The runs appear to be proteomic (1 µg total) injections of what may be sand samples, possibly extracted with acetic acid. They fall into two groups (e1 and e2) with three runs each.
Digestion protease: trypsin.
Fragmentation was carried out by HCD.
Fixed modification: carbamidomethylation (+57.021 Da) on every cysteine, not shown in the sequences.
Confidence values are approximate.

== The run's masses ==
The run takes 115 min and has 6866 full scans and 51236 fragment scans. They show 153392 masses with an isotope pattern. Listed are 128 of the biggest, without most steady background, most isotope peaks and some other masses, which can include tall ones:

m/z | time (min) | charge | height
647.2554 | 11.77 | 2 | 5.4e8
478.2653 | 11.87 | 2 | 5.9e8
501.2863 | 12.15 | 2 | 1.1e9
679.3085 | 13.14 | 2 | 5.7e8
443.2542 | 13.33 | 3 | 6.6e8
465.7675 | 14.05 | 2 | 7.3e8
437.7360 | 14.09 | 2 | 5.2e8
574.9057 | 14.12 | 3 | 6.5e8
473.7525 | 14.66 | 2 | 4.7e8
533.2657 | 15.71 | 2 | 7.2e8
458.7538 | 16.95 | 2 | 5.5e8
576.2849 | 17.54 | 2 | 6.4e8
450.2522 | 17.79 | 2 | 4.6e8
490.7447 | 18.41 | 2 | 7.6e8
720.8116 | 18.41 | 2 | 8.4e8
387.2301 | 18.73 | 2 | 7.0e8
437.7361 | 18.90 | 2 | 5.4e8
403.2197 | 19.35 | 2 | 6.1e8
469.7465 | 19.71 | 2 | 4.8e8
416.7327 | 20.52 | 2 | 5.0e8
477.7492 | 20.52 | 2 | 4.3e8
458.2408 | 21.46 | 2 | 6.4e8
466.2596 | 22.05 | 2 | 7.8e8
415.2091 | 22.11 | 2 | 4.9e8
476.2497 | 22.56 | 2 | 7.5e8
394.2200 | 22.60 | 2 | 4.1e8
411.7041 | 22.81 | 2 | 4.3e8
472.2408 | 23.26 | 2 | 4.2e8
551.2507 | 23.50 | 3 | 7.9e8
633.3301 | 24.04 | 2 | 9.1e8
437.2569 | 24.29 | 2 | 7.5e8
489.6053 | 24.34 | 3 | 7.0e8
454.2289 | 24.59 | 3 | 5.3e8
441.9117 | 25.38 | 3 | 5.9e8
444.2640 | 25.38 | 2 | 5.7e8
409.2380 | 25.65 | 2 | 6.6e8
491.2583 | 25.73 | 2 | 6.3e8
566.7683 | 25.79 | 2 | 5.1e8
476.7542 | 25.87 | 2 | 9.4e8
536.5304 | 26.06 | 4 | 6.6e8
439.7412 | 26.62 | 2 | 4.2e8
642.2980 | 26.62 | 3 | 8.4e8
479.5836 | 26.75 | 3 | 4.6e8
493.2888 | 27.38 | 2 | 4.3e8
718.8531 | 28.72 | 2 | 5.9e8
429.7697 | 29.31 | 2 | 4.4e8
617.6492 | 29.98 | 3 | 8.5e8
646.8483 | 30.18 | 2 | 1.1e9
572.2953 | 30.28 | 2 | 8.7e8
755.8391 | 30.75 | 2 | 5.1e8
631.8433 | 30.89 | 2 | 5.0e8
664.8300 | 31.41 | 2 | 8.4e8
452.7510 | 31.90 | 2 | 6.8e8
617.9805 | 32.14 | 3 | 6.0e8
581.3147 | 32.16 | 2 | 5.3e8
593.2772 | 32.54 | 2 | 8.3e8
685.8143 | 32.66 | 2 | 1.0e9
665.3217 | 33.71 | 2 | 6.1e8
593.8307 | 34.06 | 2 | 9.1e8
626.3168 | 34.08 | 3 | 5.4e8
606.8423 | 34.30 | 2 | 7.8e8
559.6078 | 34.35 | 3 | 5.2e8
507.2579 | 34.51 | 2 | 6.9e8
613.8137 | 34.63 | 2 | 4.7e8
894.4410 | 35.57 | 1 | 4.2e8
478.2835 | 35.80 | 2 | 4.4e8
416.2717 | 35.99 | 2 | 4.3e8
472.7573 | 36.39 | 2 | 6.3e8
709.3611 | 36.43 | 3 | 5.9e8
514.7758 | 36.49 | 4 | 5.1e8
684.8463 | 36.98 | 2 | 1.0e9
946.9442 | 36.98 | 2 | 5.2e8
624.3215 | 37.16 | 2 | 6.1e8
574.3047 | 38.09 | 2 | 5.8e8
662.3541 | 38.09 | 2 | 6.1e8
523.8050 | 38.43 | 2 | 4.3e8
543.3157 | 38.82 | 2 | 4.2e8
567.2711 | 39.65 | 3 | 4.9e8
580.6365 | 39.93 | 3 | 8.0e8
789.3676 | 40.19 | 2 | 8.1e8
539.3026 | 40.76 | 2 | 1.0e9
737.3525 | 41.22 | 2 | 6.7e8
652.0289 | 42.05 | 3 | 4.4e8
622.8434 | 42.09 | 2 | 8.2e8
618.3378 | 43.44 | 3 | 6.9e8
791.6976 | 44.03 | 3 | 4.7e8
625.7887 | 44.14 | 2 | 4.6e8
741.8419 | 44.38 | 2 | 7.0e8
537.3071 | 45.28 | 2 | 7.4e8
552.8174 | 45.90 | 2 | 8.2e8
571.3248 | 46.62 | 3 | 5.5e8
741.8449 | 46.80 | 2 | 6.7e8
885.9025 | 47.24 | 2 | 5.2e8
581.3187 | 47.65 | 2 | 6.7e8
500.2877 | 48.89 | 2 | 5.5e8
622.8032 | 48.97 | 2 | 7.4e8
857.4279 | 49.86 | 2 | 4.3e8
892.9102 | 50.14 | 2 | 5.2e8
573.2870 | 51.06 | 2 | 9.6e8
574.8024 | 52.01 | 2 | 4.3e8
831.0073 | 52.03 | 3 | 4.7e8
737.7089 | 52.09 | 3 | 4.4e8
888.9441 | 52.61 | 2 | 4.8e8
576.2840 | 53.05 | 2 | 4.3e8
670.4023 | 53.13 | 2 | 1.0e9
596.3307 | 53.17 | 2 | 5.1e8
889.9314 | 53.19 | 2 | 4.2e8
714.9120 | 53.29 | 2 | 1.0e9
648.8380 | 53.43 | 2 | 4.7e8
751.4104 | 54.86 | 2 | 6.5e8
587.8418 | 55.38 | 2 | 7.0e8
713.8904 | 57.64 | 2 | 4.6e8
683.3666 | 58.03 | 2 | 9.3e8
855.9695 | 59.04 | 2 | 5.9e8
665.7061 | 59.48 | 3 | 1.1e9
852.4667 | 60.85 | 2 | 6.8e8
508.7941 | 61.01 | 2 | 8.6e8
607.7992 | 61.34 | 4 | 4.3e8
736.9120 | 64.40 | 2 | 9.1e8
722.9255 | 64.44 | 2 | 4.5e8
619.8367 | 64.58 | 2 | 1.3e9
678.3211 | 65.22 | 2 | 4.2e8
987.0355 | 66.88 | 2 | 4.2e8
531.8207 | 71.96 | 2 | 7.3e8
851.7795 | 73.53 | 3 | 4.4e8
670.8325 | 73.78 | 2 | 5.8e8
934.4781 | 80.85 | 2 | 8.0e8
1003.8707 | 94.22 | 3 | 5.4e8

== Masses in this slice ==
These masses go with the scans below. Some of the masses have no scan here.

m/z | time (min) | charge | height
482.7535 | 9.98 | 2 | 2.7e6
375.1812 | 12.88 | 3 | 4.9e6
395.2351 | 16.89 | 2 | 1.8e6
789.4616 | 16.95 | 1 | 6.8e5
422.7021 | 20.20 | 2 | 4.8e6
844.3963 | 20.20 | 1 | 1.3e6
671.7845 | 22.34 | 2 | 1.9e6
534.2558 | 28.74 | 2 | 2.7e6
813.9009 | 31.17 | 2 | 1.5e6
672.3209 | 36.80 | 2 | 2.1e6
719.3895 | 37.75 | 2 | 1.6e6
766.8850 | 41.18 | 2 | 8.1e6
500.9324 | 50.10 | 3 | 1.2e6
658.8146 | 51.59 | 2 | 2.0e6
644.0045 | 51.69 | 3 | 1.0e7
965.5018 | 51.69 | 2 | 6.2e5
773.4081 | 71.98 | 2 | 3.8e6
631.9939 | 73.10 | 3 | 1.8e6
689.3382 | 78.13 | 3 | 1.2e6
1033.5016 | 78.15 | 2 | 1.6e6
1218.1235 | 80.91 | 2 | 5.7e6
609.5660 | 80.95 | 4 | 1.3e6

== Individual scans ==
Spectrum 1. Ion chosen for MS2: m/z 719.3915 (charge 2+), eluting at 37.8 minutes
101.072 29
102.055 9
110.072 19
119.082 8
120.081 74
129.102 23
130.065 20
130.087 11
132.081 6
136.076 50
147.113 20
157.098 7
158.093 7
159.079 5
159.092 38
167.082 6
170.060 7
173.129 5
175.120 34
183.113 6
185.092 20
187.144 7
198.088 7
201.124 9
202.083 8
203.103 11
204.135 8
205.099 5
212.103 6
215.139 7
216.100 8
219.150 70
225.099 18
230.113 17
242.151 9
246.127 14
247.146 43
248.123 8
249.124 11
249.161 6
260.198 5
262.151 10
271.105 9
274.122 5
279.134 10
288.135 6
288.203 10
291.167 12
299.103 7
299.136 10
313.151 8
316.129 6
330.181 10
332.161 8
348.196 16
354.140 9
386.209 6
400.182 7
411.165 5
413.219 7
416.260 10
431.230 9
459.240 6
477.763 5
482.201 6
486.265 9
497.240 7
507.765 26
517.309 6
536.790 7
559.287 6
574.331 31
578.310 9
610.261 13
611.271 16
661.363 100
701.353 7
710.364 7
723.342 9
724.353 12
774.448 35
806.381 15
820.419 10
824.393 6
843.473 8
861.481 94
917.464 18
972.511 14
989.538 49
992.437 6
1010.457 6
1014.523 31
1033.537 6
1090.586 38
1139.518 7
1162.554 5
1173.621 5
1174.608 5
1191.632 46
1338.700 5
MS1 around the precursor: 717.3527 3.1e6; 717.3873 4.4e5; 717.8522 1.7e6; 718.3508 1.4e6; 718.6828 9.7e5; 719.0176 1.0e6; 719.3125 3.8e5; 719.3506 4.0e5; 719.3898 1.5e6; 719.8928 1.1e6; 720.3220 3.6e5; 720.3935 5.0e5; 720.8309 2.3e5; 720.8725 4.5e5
Ion assignments: 175.120 is y1+ +R; 288.203 is y2+ +L; 416.260 is y4+ +GA; 517.309 is y5+ +T; 574.331 is y6+ +G; 661.363 is y7+ +S; 774.448 is y8+ +I; 861.481 is y9+ +S; 989.538 is y10+ +Q; 1090.586 is y11+ +T; 1191.632 is y12+ +T; 1338.700 is y13+ +F; 247.146 is b2+ +VF; 348.196 is b3+ +T; 158.093 is y1-NH3+; 843.473 is y9-H2O+; 972.511 is y10-NH3+; 486.265 is y10-H2O++; 536.790 is y11-H2O++; 1173.621 is y12-H2O+; 1174.608 is y12-NH3+; 330.181 is b3-H2O+; 431.230 is b4-H2O+; 559.287 is b5-H2O+; 219.150 is a2+; 173.129 is int. SI-CO; 183.113 is int. SI-H2O; 185.092 is int. TT-H2O; 198.088 is int. QS-H2O; 201.124 is int. SI; 203.103 is int. TT; 212.103 is int. TQ-H2O; 216.100 is int. QS; 230.113 is int. TQ; 242.151 is int. GAL; 249.124 is int. FT; 101.072 is immonium Q; 120.081 is immonium F
Proposed peptide: VFTTQSISGTGALR
Assignment confidence: 99%
Competing matches: n/a

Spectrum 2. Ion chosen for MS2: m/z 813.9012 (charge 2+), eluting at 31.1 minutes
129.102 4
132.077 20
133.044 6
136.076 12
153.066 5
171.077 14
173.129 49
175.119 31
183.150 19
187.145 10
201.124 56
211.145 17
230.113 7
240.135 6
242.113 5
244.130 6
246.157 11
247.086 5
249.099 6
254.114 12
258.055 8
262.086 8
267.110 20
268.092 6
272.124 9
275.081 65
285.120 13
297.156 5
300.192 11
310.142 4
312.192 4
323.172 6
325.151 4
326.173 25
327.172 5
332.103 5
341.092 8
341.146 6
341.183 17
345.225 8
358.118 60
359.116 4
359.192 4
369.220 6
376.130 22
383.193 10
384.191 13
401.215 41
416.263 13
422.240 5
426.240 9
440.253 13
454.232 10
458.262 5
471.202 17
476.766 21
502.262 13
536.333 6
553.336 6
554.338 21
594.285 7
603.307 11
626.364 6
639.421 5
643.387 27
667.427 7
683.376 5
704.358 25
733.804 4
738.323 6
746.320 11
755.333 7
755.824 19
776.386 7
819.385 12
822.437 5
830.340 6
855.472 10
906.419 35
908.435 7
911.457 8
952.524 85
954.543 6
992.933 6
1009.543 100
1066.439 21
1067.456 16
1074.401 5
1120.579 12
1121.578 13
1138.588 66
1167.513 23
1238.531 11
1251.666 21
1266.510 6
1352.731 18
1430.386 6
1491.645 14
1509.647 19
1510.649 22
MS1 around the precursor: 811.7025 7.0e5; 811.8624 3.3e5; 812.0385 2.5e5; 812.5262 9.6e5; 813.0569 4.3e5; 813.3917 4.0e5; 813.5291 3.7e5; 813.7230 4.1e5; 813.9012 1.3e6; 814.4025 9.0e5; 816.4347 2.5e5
Ion assignments: 175.119 is y1+ +R; 246.157 is y2+ +A; 345.225 is y3+ +V; 416.263 is y4+ +A; 643.387 is y6+ +QV; 855.472 is y8+ +PD; 952.524 is y9+ +P; 476.766 is y9++; 1009.543 is y10+ +G; 1138.588 is y11+ +E; 1251.666 is y12+ +I; 1352.731 is y13+ +T; 275.081 is b2+ +NC; 376.130 is b3+ +T; 626.364 is y6-NH3+; 1120.579 is y11-H2O+; 258.055 is b2-NH3+; 358.118 is b3-H2O+; 471.202 is b4-H2O+; 247.086 is a2+; 262.086 is int. CT; 310.142 is int. PPD; 341.146 is int. PDQ; 133.044 is immonium C(cam); 1121.578 is y11-H2O+ isotope
Proposed peptide: NCTIEGPPDQVAVAR
Assignment confidence: 99%
Competing matches: n/a

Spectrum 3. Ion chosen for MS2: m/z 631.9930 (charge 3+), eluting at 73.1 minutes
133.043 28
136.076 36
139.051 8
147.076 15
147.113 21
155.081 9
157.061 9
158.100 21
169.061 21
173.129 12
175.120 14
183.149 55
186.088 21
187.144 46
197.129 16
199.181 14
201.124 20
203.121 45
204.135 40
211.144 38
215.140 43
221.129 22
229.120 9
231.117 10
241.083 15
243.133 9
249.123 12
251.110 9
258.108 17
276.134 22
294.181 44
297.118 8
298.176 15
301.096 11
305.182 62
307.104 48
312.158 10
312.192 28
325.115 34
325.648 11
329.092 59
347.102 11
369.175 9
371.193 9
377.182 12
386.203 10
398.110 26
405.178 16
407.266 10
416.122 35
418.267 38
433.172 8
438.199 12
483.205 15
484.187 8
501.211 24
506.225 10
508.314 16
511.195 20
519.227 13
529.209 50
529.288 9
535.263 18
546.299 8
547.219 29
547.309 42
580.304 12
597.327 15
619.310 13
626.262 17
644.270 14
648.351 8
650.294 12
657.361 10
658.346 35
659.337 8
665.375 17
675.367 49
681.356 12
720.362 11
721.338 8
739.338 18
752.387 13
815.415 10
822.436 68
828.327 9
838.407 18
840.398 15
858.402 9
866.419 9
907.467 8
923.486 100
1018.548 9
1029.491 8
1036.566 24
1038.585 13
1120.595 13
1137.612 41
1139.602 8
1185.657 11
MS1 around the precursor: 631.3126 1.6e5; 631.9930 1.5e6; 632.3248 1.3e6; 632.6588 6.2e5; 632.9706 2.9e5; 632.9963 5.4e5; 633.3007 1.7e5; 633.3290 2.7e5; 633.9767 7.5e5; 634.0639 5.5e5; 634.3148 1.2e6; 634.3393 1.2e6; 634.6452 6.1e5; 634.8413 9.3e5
Ion assignments: 147.113 is y1+ +K; 204.135 is y2+ +G; 305.182 is y3+ +T; 418.267 is y4+ +L; 547.309 is y5+ +E; 675.367 is y6+ +Q; 822.436 is y7+ +F; 923.486 is y8+ +T; 1036.566 is y9+ +L; 1137.612 is y10+ +T; 347.102 is b3+ +EGC; 547.219 is b5+ +SI; 644.270 is b6+ +P; 858.402 is b8+ +IT; 201.124 is y4-NH3++; 657.361 is y6-H2O+; 658.346 is y6-NH3+; 1018.548 is y9-H2O+; 1120.595 is y10-NH3+; 665.375 is y12-H2O++; 169.061 is b2-H2O+; 329.092 is b3-H2O+; 416.122 is b4-H2O+; 529.209 is b5-H2O+; 626.262 is b6-H2O+; 739.338 is b7-H2O+; 840.398 is b8-H2O+; 519.227 is a5+; 183.149 is int. IP-CO; 187.144 is int. IT-CO; 197.129 is int. IT-H2O; 211.144 is int. IP; 215.140 is int. IT; 221.129 is int. TF-CO; 243.133 is int. EL; 249.123 is int. TF; 258.108 is int. QE; 276.134 is int. FQ; 294.181 is int. PIT-H2O; 298.176 is int. SIP; 312.192 is int. PIT; 371.193 is int. QEL; 377.182 is int. TFQ; 405.178 is int. FQE; 506.225 is int. TFQE; 133.043 is immonium C(cam)
Proposed peptide: EGCSIPITLTFQELTGK
Assignment confidence: 99%
Competing matches: n/a

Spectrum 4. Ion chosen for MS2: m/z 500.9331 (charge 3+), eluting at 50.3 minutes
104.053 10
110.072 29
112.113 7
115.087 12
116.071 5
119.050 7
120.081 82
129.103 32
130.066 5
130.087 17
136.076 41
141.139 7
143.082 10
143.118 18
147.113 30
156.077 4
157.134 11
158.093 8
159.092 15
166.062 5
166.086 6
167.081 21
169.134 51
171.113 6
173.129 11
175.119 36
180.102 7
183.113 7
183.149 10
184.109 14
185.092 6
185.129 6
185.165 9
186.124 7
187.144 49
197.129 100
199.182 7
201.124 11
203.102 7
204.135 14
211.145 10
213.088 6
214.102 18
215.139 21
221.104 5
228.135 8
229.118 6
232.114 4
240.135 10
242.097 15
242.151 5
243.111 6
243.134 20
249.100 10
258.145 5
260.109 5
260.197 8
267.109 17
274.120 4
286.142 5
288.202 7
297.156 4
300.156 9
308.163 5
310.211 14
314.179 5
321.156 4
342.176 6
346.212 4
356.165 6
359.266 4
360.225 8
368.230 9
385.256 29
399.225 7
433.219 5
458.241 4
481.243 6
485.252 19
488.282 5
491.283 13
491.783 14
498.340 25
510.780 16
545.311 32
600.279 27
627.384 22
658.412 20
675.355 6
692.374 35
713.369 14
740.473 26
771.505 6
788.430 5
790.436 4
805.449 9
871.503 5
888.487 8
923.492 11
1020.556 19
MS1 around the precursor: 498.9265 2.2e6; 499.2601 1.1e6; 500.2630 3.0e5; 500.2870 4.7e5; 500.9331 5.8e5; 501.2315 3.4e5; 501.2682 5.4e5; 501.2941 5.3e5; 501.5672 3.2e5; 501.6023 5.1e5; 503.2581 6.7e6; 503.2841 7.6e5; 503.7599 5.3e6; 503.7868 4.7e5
Ion assignments: 175.119 is y1+ +R; 485.252 is y3+ +FY; 600.279 is y4+ +D; 713.369 is y5+ +I; 923.492 is y7+ +PI; 1020.556 is y8+ +P; 510.780 is y8++; 215.139 is b2+ +TI; 481.243 is b4+ +EH; 675.355 is b6+ +PP; 788.430 is b7+ +I; 158.093 is y1-NH3+; 321.156 is y2-NH3+; 197.129 is b2-H2O+; 232.114 is b4-H2O++; 187.144 is a2+; 110.072 is immonium H; 120.081 is immonium F; 136.076 is immonium Y
Proposed peptide: TIEHPPIIDFYR
Assignment confidence: 99%
Competing matches: n/a

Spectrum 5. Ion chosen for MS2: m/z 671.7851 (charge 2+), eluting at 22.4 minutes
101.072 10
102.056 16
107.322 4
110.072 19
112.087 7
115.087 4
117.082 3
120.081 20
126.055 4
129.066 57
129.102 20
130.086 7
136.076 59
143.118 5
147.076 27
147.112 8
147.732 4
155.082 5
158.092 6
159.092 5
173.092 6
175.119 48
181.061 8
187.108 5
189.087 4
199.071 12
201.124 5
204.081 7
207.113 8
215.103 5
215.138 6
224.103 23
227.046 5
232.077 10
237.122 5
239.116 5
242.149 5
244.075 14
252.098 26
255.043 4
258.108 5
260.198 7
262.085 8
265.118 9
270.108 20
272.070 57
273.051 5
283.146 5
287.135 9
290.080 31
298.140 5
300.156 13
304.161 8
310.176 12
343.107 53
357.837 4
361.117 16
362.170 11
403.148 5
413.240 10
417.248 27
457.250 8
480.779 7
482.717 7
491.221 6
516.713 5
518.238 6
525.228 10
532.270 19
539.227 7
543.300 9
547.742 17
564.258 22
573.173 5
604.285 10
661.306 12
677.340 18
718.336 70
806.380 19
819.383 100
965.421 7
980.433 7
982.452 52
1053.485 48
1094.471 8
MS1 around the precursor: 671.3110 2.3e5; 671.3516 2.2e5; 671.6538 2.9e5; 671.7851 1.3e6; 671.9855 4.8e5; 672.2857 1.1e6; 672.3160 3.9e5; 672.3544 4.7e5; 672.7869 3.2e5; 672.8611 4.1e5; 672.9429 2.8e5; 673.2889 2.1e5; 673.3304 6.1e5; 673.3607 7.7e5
Ion assignments: 175.119 is y1+ +R; 304.161 is y2+ +E; 417.248 is y3+ +I; 532.270 is y4+ +D; 718.336 is y6+ +GE; 819.383 is y7+ +T; 982.452 is y8+ +Y; 1053.485 is y9+ +A; 290.080 is b2+ +EC; 361.117 is b3+ +A; 158.092 is y1-NH3+; 287.135 is y2-NH3+; 965.421 is y8-NH3+; 482.717 is y8-H2O++; 518.238 is y9-H2O++; 272.070 is b2-H2O+; 343.107 is b3-H2O+; 102.056 is a1+; 262.085 is a2+; 204.081 is int. CA-CO; 232.077 is int. CA; 237.122 is int. YT-CO; 265.118 is int. YT; 403.148 is int. TGED; 112.087 is immonium R-NH3; 136.076 is immonium Y
Proposed peptide: ECAYTGEDIER
Assignment confidence: 99%
Competing matches: n/a

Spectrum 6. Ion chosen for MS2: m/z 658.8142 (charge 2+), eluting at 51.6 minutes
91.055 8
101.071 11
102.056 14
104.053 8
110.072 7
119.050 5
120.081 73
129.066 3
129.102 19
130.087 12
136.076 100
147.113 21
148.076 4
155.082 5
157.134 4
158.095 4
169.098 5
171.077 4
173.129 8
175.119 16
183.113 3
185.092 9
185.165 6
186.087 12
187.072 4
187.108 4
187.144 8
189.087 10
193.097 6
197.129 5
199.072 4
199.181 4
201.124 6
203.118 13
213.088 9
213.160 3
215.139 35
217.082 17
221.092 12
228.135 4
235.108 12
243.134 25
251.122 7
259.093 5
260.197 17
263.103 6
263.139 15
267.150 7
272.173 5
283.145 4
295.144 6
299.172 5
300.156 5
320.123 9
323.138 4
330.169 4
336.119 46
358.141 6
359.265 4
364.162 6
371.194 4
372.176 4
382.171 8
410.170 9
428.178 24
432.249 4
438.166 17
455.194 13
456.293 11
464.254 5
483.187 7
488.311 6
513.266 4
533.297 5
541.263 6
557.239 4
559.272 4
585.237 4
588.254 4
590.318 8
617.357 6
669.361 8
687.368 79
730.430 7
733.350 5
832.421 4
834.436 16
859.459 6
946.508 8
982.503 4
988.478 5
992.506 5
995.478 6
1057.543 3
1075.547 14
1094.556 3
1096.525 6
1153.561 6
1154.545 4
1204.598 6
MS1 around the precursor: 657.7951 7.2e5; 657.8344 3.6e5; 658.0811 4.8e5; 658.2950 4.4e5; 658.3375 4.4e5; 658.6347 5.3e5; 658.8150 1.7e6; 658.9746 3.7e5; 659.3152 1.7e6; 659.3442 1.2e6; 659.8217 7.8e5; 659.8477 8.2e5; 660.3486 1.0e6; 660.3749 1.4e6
Ion assignments: 147.113 is y1+ +K; 260.197 is y2+ +L; 432.249 is y4+ +GD; 533.297 is y5+ +T; 590.318 is y6+ +G; 687.368 is y7+ +P; 834.436 is y8+ +F; 1096.525 is y10+ +DF; 1153.561 is y11+ +G; 221.092 is b2+ +YG; 336.119 is b3+ +D; 483.187 is b4+ +F; 129.102 is y1-H2O+; 130.087 is y1-NH3+; 669.361 is y7-H2O+; 193.097 is a2+; 455.194 is a4+; 155.082 is int. PG; 235.108 is int. DF-CO; 263.103 is int. DF; 267.150 is int. FF-CO; 295.144 is int. FF; 320.123 is int. GDF; 410.170 is int. DFF; 428.178 is int. PGTGD; 541.263 is int. PGTGDL; 120.081 is immonium F; 136.076 is immonium Y
Proposed peptide: YGDFFPGTGDLK
Assignment confidence: 99%
Competing matches: n/a

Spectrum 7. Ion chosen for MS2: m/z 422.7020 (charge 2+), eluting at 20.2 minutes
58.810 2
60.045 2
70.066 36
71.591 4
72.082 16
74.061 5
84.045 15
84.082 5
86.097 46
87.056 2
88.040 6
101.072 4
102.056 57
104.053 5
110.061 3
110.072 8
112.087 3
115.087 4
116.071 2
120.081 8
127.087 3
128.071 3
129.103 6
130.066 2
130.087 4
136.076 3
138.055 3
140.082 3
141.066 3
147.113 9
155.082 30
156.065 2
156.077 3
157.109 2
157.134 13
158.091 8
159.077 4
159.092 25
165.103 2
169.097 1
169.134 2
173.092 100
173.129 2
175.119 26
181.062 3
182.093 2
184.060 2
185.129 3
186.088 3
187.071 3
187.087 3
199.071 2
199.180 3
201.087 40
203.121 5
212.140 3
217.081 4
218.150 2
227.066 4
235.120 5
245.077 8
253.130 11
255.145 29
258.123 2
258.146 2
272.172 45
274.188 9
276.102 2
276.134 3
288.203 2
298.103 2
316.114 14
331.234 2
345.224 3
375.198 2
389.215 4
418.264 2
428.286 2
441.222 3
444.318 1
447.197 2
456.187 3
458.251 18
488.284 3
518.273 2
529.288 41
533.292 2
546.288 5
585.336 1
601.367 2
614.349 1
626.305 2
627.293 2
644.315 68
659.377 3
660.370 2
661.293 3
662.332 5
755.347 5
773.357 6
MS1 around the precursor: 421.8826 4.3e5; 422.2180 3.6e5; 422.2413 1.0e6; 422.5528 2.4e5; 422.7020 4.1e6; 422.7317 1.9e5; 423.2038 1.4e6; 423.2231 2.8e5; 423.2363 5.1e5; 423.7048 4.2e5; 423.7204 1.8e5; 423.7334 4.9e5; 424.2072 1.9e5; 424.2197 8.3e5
Ion assignments: 175.119 is y1+ +R; 272.172 is y2+ +P; 458.251 is y3+ +W; 529.288 is y4+ +A; 644.315 is y5+ +D; 773.357 is y6+ +E; 201.087 is b2+ +AE; 316.114 is b3+ +D; 157.109 is y1-H2O+; 158.091 is y1-NH3+; 255.145 is y2-NH3+; 441.222 is y3-NH3+; 626.305 is y5-H2O+; 627.293 is y5-NH3+; 755.347 is y6-H2O+; 298.103 is b3-H2O+; 173.092 is a2+; 159.077 is int. DA-CO; 187.071 is int. DA; 217.081 is int. ED-CO; 227.066 is int. ED-H2O; 245.077 is int. ED; 258.123 is int. AW; 70.066 is immonium P; 84.045 is immonium E-H2O; 88.040 is immonium D; 102.056 is immonium E; 112.087 is immonium R-NH3; 159.092 is immonium W
Proposed peptide: AEDAWPR
Assignment confidence: 99%
Competing matches: n/a

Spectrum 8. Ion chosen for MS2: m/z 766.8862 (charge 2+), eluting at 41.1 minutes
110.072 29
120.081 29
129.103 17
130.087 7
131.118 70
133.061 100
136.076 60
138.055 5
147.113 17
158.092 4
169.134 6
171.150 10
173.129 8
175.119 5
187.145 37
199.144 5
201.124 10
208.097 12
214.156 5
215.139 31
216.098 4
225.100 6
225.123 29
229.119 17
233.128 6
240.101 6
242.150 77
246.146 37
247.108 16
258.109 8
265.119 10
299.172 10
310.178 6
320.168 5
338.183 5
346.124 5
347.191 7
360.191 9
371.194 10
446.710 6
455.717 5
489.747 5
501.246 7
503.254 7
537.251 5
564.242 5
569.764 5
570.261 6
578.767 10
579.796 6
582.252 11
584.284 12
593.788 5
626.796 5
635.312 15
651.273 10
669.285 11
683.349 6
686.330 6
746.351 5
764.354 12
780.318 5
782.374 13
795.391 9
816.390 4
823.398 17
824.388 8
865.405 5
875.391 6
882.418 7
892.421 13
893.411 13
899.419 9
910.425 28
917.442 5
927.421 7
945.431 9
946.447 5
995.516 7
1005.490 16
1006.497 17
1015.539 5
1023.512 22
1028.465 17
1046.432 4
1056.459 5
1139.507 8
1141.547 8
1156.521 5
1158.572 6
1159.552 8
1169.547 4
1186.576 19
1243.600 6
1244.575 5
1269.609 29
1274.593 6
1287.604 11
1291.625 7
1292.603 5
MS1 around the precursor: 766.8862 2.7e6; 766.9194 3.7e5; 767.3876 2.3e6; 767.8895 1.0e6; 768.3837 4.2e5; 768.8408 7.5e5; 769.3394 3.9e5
Ion assignments: 133.061 is y1+ +N; 246.146 is y2+ +L; 347.191 is y3+ +T; 1291.625 is y11+; 242.150 is b2+ +LQ; 371.194 is b3+ +E; 686.330 is b6+ +SEV; 823.398 is b7+ +H; 910.425 is b8+ +S; 455.717 is b8++; 1023.512 is b9+ +I; 1186.576 is b10+ +Y; 593.788 is b10++; 1287.604 is b11+ +T; 229.119 is y2-NH3+; 1274.593 is y11-NH3+; 225.123 is b2-NH3+; 892.421 is b8-H2O+; 893.411 is b8-NH3+; 446.710 is b8-H2O++; 1005.490 is b9-H2O+; 1006.497 is b9-NH3+; 503.254 is b9-H2O++; 1169.547 is b10-NH3+; 1269.609 is b11-H2O+; 635.312 is b11-H2O++; 214.156 is a2+; 995.516 is a9+; 173.129 is int. SI-CO; 187.145 is int. TL-CO; 201.124 is int. SI; 215.139 is int. TL; 225.100 is int. HS; 247.108 is int. YT-H2O; 258.109 is int. QE; 265.119 is int. YT; 338.183 is int. HSI; 346.124 is int. ESE; 501.246 is int. HSIY; 110.072 is immonium H; 136.076 is immonium Y
Proposed peptide: LQESEVHSIYTLN
Assignment confidence: 99%
Competing matches: n/a

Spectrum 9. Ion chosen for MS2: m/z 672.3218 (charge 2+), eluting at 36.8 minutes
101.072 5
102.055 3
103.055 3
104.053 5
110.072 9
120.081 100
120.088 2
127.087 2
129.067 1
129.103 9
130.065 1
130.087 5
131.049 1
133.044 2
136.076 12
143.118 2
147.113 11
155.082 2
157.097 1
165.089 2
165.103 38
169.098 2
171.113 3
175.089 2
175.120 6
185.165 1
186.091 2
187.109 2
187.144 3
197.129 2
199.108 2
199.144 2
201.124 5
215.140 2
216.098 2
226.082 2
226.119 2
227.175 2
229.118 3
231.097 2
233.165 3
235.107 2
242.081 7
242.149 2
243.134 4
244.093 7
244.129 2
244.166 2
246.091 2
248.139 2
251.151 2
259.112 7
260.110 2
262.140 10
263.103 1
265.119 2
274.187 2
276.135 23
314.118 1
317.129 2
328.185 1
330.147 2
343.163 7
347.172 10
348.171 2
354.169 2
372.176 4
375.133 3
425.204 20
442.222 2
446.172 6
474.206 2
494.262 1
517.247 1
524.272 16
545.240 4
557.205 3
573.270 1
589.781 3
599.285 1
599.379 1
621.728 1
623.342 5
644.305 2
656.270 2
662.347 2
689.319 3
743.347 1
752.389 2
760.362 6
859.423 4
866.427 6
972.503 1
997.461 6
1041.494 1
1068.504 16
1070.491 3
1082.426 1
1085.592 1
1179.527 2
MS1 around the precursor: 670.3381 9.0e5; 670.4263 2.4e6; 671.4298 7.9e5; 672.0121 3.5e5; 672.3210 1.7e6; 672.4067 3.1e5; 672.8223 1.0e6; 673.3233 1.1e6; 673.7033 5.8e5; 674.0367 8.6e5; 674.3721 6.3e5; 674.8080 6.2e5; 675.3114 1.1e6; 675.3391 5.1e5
Ion assignments: 147.113 is y1+ +K; 262.140 is y2+ +D; 425.204 is y3+ +Y; 524.272 is y4+ +V; 623.342 is y5+ +V; 752.389 is y6+ +E; 866.427 is y7+ +N; 997.461 is y8+ +M; 1068.504 is y9+ +A; 276.135 is b2+ +FQ; 347.172 is b3+ +A; 129.103 is y1-H2O+; 130.087 is y1-NH3+; 244.129 is y2-H2O+; 589.781 is y10-H2O++; 259.112 is b2-NH3+; 330.147 is b3-NH3+; 248.139 is a2+; 199.144 is int. VV; 201.124 is int. EV-CO; 216.098 is int. NE-CO; 226.082 is int. NE-H2O; 229.118 is int. EV; 244.093 is int. NE; 246.091 is int. MN; 317.129 is int. AMN; 328.185 is int. EVV; 343.163 is int. NEV; 375.133 is int. MNE; 446.172 is int. AMNE; 474.206 is int. MNEV; 101.072 is immonium Q; 102.055 is immonium E; 104.053 is immonium M; 120.081 is immonium F; 136.076 is immonium Y
Proposed peptide: FQAMNEVVYDK
Assignment confidence: 99%
Competing matches: n/a

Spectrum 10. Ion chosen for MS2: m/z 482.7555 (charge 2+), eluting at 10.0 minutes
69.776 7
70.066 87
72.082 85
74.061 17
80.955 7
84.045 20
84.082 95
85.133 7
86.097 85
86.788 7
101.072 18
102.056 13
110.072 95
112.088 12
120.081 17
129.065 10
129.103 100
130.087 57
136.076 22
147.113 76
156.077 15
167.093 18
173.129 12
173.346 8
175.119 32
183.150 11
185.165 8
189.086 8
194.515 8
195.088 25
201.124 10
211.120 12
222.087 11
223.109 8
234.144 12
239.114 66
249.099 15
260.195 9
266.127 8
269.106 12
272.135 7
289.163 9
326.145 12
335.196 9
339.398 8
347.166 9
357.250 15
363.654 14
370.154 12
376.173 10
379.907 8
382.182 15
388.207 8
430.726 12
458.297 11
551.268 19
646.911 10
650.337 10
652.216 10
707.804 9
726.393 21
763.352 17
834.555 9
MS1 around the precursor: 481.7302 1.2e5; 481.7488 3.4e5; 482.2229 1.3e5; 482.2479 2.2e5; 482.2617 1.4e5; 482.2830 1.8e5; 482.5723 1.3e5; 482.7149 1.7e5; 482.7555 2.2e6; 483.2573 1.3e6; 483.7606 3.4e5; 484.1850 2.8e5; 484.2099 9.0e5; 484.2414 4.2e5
Ion assignments: 147.113 is y1+ +K; 260.195 is y2+ +L; 357.250 is y3+ +P; 458.297 is y4+ +T; 726.393 is y6+ +HM; 239.114 is b2+ +TH; 376.173 is b3+ +H; 129.103 is y1-H2O+; 130.087 is y1-NH3+; 74.061 is a1+; 211.120 is a2+; 370.154 is int. HMT; 70.066 is immonium P; 84.082 is immonium K-NH3; 86.097 is immonium L/I; 110.072 is immonium H
Proposed peptide: THHMTPLK
Assignment confidence: 99%
Competing matches: n/a

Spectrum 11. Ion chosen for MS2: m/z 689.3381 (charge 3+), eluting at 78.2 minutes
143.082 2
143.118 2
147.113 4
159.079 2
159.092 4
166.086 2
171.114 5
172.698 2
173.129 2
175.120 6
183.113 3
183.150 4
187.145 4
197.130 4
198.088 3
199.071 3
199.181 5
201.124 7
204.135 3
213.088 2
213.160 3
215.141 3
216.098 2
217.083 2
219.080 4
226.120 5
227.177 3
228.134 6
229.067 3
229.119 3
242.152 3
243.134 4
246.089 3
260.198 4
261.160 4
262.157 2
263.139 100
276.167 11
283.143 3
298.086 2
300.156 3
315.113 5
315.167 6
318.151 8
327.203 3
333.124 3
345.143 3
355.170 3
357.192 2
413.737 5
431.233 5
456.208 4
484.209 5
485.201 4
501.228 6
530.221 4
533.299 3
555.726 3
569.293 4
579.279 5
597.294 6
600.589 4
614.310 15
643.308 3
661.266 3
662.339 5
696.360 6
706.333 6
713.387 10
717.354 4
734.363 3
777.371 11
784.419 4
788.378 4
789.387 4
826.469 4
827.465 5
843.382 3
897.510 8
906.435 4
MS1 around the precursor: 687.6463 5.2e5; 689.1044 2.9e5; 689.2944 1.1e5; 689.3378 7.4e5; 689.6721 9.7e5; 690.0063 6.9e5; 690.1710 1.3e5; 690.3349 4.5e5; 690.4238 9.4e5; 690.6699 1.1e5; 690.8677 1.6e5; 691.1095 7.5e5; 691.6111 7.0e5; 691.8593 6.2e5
Ion assignments: 166.086 is y1+ +F; 263.139 is y2+ +P; 171.114 is b2+ +LG; 300.156 is b3+ +E; 501.228 is b5+ +SN; 614.310 is b6+ +I; 713.387 is b7+ +V; 826.469 is b8+ +L; 897.510 is b9+ +A; 484.209 is b5-NH3+; 597.294 is b6-NH3+; 696.360 is b7-NH3+; 143.118 is a2+; 198.088 is int. GGT-H2O; 216.098 is int. GGT; 242.152 is int. LAG; 315.113 is int. NMS-H2O; 315.167 is int. SNI; 318.151 is int. SMV; 327.203 is int. NIV; 333.124 is int. NMS; 345.143 is int. TEN
Proposed peptide: LGESNIVLAGGTENMSMVPF
Assignment confidence: 90%
Competing matches: n/a

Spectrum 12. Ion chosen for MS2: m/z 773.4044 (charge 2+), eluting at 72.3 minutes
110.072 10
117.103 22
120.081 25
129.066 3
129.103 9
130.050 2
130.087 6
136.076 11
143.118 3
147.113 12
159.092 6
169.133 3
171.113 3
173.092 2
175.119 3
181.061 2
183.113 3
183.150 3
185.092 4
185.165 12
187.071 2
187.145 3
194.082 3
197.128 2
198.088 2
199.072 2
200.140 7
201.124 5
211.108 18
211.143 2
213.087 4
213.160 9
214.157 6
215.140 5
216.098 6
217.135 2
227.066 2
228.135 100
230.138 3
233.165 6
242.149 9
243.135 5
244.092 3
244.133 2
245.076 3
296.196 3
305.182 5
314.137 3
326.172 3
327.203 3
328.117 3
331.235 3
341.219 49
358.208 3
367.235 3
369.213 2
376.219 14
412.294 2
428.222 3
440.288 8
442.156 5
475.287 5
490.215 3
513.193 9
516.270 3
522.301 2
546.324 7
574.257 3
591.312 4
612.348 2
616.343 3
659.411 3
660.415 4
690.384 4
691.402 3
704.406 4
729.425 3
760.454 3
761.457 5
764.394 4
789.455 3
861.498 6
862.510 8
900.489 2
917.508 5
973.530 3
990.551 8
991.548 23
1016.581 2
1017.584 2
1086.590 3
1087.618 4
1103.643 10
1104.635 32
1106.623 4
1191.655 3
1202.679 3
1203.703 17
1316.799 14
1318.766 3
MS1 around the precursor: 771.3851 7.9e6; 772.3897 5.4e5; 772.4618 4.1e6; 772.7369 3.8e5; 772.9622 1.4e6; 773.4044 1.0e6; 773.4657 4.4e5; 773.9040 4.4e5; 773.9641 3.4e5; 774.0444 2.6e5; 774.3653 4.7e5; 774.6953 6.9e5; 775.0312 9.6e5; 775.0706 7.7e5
Ion assignments: 147.113 is y1+ +K; 331.235 is y3+ +AL; 591.312 is y5+ +ME; 690.384 is y6+ +V; 789.455 is y7+ +V; 917.508 is y8+ +Q; 1016.581 is y9+ +V; 1087.618 is y10+ +A; 244.092 is b2+ +QD; 129.103 is y1-H2O+; 130.087 is y1-NH3+; 900.489 is y8-NH3+; 227.066 is b2-NH3+; 328.117 is b3-NH3+; 442.156 is b4-NH3+; 513.193 is b5-NH3+; 216.098 is a2+; 764.394 is precursor-H2O++; 1017.584 is y9+ isotope
Proposed peptide: QDTNAVQVVMEALK
Assignment confidence: 90%
Competing matches: n/a
Looks chimeric with: VQLVIETTLAVAGTK [z=2] - 228.135 is b2+; 305.182 is y3+; 341.219 is b3+; 376.219 is y4+; 440.288 is b4+; 475.287 is y5+; 546.324 is y6+; 659.411 is y7+; 760.454 is y8+; 861.498 is y9+; 990.551 is y10+

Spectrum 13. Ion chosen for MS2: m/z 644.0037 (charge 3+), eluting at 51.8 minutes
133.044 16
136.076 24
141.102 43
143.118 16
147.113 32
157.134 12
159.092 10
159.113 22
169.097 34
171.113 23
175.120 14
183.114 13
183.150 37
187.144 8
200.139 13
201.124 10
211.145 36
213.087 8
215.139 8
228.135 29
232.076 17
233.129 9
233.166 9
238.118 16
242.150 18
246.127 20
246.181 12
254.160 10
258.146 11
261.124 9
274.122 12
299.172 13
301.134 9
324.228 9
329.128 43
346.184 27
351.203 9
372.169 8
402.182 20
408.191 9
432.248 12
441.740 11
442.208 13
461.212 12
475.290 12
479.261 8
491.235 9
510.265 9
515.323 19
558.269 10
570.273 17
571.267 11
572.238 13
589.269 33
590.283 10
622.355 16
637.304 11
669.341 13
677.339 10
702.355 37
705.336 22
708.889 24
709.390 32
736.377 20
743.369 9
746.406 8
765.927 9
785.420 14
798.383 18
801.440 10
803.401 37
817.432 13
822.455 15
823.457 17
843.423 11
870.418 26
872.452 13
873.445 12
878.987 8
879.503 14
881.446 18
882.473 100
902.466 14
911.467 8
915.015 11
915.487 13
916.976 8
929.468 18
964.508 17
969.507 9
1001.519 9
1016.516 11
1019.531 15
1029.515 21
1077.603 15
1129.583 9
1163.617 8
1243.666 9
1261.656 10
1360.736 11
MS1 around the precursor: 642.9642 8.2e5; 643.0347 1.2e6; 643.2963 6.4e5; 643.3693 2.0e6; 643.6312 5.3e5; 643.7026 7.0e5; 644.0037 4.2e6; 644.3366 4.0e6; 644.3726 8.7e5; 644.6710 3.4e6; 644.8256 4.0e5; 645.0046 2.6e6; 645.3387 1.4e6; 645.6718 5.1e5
Ion assignments: 147.113 is y1+ +K; 246.181 is y2+ +V; 475.290 is y4+ +TQ; 622.355 is y5+ +F; 785.420 is y6+ +Y; 882.473 is y7+ +P; 441.740 is y7++; 1019.531 is y8+ +H; 510.265 is y8++; 1261.656 is y10+ +EL; 1360.736 is y11+ +V; 801.440 is y13++ +LQ; 881.446 is y14++ +C; 916.976 is y15++ +A; 169.097 is b2+ +PA; 329.128 is b3+ +C; 442.208 is b4+ +L; 570.273 is b5+ +Q; 669.341 is b6+ +V; 798.383 is b7+ +E; 911.467 is b8+ +L; 1001.519 is y8-H2O+; 736.377 is y12-NH3++; 872.452 is y14-H2O++; 141.102 is a2+; 301.134 is a3+; 402.182 is int. CLQ; 408.191 is int. PYF; 479.261 is int. VELH; 133.044 is immonium C(cam); 136.076 is immonium Y
Proposed peptide: PACLQVELHPYFTQVK
Assignment confidence: 99%
Competing matches: n/a

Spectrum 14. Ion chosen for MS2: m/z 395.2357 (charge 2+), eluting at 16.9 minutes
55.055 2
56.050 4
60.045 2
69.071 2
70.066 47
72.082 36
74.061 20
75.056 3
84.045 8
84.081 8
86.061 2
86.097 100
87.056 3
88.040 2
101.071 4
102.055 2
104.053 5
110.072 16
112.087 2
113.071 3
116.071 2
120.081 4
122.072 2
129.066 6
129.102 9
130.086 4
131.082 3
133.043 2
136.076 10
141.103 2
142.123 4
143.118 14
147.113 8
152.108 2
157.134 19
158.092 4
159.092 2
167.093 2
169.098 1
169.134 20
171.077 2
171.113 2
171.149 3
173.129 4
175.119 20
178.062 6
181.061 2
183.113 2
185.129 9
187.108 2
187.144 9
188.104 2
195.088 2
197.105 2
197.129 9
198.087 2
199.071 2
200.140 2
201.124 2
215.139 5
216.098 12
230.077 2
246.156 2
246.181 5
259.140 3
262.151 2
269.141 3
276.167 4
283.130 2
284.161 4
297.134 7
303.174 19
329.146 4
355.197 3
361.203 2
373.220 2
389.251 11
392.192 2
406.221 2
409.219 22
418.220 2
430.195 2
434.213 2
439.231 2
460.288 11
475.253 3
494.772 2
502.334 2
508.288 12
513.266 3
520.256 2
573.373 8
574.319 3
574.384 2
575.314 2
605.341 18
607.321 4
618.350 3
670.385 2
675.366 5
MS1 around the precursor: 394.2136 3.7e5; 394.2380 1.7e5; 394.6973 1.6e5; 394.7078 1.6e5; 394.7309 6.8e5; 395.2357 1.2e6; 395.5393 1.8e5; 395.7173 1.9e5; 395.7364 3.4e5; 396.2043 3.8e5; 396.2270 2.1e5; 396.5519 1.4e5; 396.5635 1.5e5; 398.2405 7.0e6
Ion assignments: 175.119 is y1+ +R; 246.156 is y2+ +A; 409.219 is y3+ +Y; 508.288 is y4+ +V; 605.341 is y5+ +P; 303.174 is y5++; 185.129 is b2+ +IA; 158.092 is y1-NH3+; 392.192 is y3-NH3+; 157.134 is a2+; 141.103 is int. AP-CO; 169.098 is int. AP; 169.134 is int. PV-CO; 197.129 is int. PV; 70.066 is immonium P; 72.082 is immonium V; 86.097 is immonium L/I; 112.087 is immonium R-NH3; 136.076 is immonium Y
Proposed peptide: IAPVYAR
Assignment confidence: 90%
Competing matches: n/a

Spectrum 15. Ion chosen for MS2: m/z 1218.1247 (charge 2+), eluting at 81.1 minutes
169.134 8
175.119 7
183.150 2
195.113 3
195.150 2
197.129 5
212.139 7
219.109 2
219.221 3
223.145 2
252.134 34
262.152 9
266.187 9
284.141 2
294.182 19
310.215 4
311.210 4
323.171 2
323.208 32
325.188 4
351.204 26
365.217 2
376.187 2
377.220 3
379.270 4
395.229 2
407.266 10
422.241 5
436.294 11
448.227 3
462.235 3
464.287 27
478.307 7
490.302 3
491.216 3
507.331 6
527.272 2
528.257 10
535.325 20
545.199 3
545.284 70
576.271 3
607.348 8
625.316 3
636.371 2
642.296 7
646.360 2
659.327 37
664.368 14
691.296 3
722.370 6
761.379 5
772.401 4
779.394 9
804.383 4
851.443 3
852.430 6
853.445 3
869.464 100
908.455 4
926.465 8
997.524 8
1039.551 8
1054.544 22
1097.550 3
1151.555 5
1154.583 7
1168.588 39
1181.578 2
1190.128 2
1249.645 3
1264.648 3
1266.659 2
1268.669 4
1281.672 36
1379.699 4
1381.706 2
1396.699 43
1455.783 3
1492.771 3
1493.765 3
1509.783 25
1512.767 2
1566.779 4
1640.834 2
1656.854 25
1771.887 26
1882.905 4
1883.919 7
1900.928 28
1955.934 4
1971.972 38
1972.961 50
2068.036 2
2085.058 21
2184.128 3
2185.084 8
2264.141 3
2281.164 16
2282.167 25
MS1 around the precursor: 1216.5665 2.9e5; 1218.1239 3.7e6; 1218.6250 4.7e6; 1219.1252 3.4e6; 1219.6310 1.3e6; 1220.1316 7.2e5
Ion assignments: 175.119 is y1+ +R; 262.152 is y2+ +S; 448.227 is y3+ +W; 545.284 is y4+ +P; 659.327 is y5+ +N; 869.464 is y7+ +PI; 997.524 is y8+ +Q; 1054.544 is y9+ +G; 1168.588 is y10+ +N; 1281.672 is y11+ +I; 1396.699 is y12+ +D; 1509.783 is y13+ +L; 1656.854 is y14+ +F; 1771.887 is y15+ +D; 1900.928 is y16+ +E; 1971.972 is y17+ +A; 2085.058 is y18+ +L; 2184.128 is y19+ +V; 2281.164 is y20+ +P; 252.134 is b3+ +GPP; 351.204 is b4+ +V; 464.287 is b5+ +L; 535.325 is b6+ +A; 664.368 is b7+ +E; 779.394 is b8+ +D; 926.465 is b9+ +F; 1039.551 is b10+ +L; 1154.583 is b11+ +D; 1381.706 is b13+ +IN; 1566.779 is b15+ +GQ; 527.272 is y4-H2O+; 528.257 is y4-NH3+; 642.296 is y5-NH3+; 852.430 is y7-NH3+; 1151.555 is y10-NH3+; 1264.648 is y11-NH3+; 1882.905 is y16-H2O+; 2264.141 is y20-NH3+; 646.360 is b7-H2O+; 761.379 is b8-H2O+; 908.455 is b9-H2O+; 1249.645 is b12-H2O+; 323.208 is a4+; 436.294 is a5+; 507.331 is a6+; 636.371 is a7+; 169.134 is int. PV-CO; 195.113 is int. PP; 197.129 is int. PV; 284.141 is int. PW; 294.182 is int. PPV; 310.215 is int. PVL; 325.188 is int. PIN; 376.187 is int. DFL; 407.266 is int. PPVL; 422.241 is int. PINP; 478.307 is int. PPVLA; 491.216 is int. DFLD; 607.348 is int. PPVLAE; 625.316 is int. PVLAED; 1883.919 is y16-H2O+ isotope; 1972.961 is y17+ isotope; 2282.167 is y20+ isotope
Proposed peptide: GPPVLAEDFLDINGQPINPWSR
Assignment confidence: 99%
Competing matches: n/a

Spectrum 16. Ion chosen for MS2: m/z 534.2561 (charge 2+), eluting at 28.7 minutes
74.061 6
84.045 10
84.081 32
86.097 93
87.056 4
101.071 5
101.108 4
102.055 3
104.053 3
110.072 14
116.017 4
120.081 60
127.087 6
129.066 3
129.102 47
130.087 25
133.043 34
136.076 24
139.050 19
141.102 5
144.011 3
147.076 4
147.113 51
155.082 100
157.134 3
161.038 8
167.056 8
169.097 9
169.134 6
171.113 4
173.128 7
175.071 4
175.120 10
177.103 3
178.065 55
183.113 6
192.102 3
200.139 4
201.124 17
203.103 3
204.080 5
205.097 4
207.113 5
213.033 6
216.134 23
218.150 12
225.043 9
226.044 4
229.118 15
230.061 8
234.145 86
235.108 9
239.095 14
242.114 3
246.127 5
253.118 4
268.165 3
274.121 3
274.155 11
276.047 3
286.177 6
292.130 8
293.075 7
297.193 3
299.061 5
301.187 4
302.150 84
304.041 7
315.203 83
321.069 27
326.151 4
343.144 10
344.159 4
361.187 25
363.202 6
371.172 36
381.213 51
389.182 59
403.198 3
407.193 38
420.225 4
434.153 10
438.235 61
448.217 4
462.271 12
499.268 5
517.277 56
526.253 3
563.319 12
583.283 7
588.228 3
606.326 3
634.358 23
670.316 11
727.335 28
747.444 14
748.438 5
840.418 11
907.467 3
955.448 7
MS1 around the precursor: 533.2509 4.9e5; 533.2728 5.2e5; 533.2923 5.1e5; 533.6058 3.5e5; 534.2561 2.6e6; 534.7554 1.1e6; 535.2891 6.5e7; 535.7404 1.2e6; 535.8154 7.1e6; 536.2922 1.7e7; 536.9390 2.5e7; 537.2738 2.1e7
Ion assignments: 147.113 is y1+ +K; 218.150 is y2+ +A; 315.203 is y3+ +P; 462.271 is y4+ +F; 563.319 is y5+ +T; 634.358 is y6+ +A; 747.444 is y7+ +L; 907.467 is y8+ +C; 321.069 is b2+ +CC; 434.153 is b3+ +L; 129.102 is y1-H2O+; 130.087 is y1-NH3+; 200.139 is y2-H2O+; 201.124 is y2-NH3+; 297.193 is y3-H2O+; 588.228 is b5-H2O+; 133.043 is a1+; 293.075 is a2+; 268.165 is int. LAT-H2O; 286.177 is int. LAT; 74.061 is immonium T; 84.081 is immonium K-NH3; 86.097 is immonium L/I; 101.108 is immonium K; 120.081 is immonium F
Proposed peptide: CCLATFPAK
Assignment confidence: 99%
Competing matches: n/a

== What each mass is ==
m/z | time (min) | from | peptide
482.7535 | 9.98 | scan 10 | THHMTPLK
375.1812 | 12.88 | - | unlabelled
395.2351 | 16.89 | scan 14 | IAPVYAR
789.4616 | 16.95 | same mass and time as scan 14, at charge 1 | IAPVYAR
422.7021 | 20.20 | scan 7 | AEDAWPR
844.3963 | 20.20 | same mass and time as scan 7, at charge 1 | AEDAWPR
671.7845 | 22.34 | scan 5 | ECAYTGEDIER
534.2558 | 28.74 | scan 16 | CCLATFPAK
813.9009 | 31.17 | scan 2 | NCTIEGPPDQVAVAR
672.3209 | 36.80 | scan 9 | FQAMNEVVYDK
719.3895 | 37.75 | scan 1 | VFTTQSISGTGALR
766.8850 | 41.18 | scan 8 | LQESEVHSIYTLN
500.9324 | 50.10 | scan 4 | TIEHPPIIDFYR
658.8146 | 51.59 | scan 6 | YGDFFPGTGDLK
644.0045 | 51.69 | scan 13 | PACLQVELHPYFTQVK
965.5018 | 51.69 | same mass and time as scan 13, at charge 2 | PACLQVELHPYFTQVK
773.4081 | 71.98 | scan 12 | QDTNAVQVVMEALK
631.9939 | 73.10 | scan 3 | EGCSIPITLTFQELTGK
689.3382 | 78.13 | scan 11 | LGESNIVLAGGTENMSMVPF
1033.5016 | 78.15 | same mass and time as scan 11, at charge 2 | LGESNIVLAGGTENMSMVPF
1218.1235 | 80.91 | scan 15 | GPPVLAEDFLDINGQPINPWSR
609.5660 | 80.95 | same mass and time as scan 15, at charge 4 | GPPVLAEDFLDINGQPINPWSR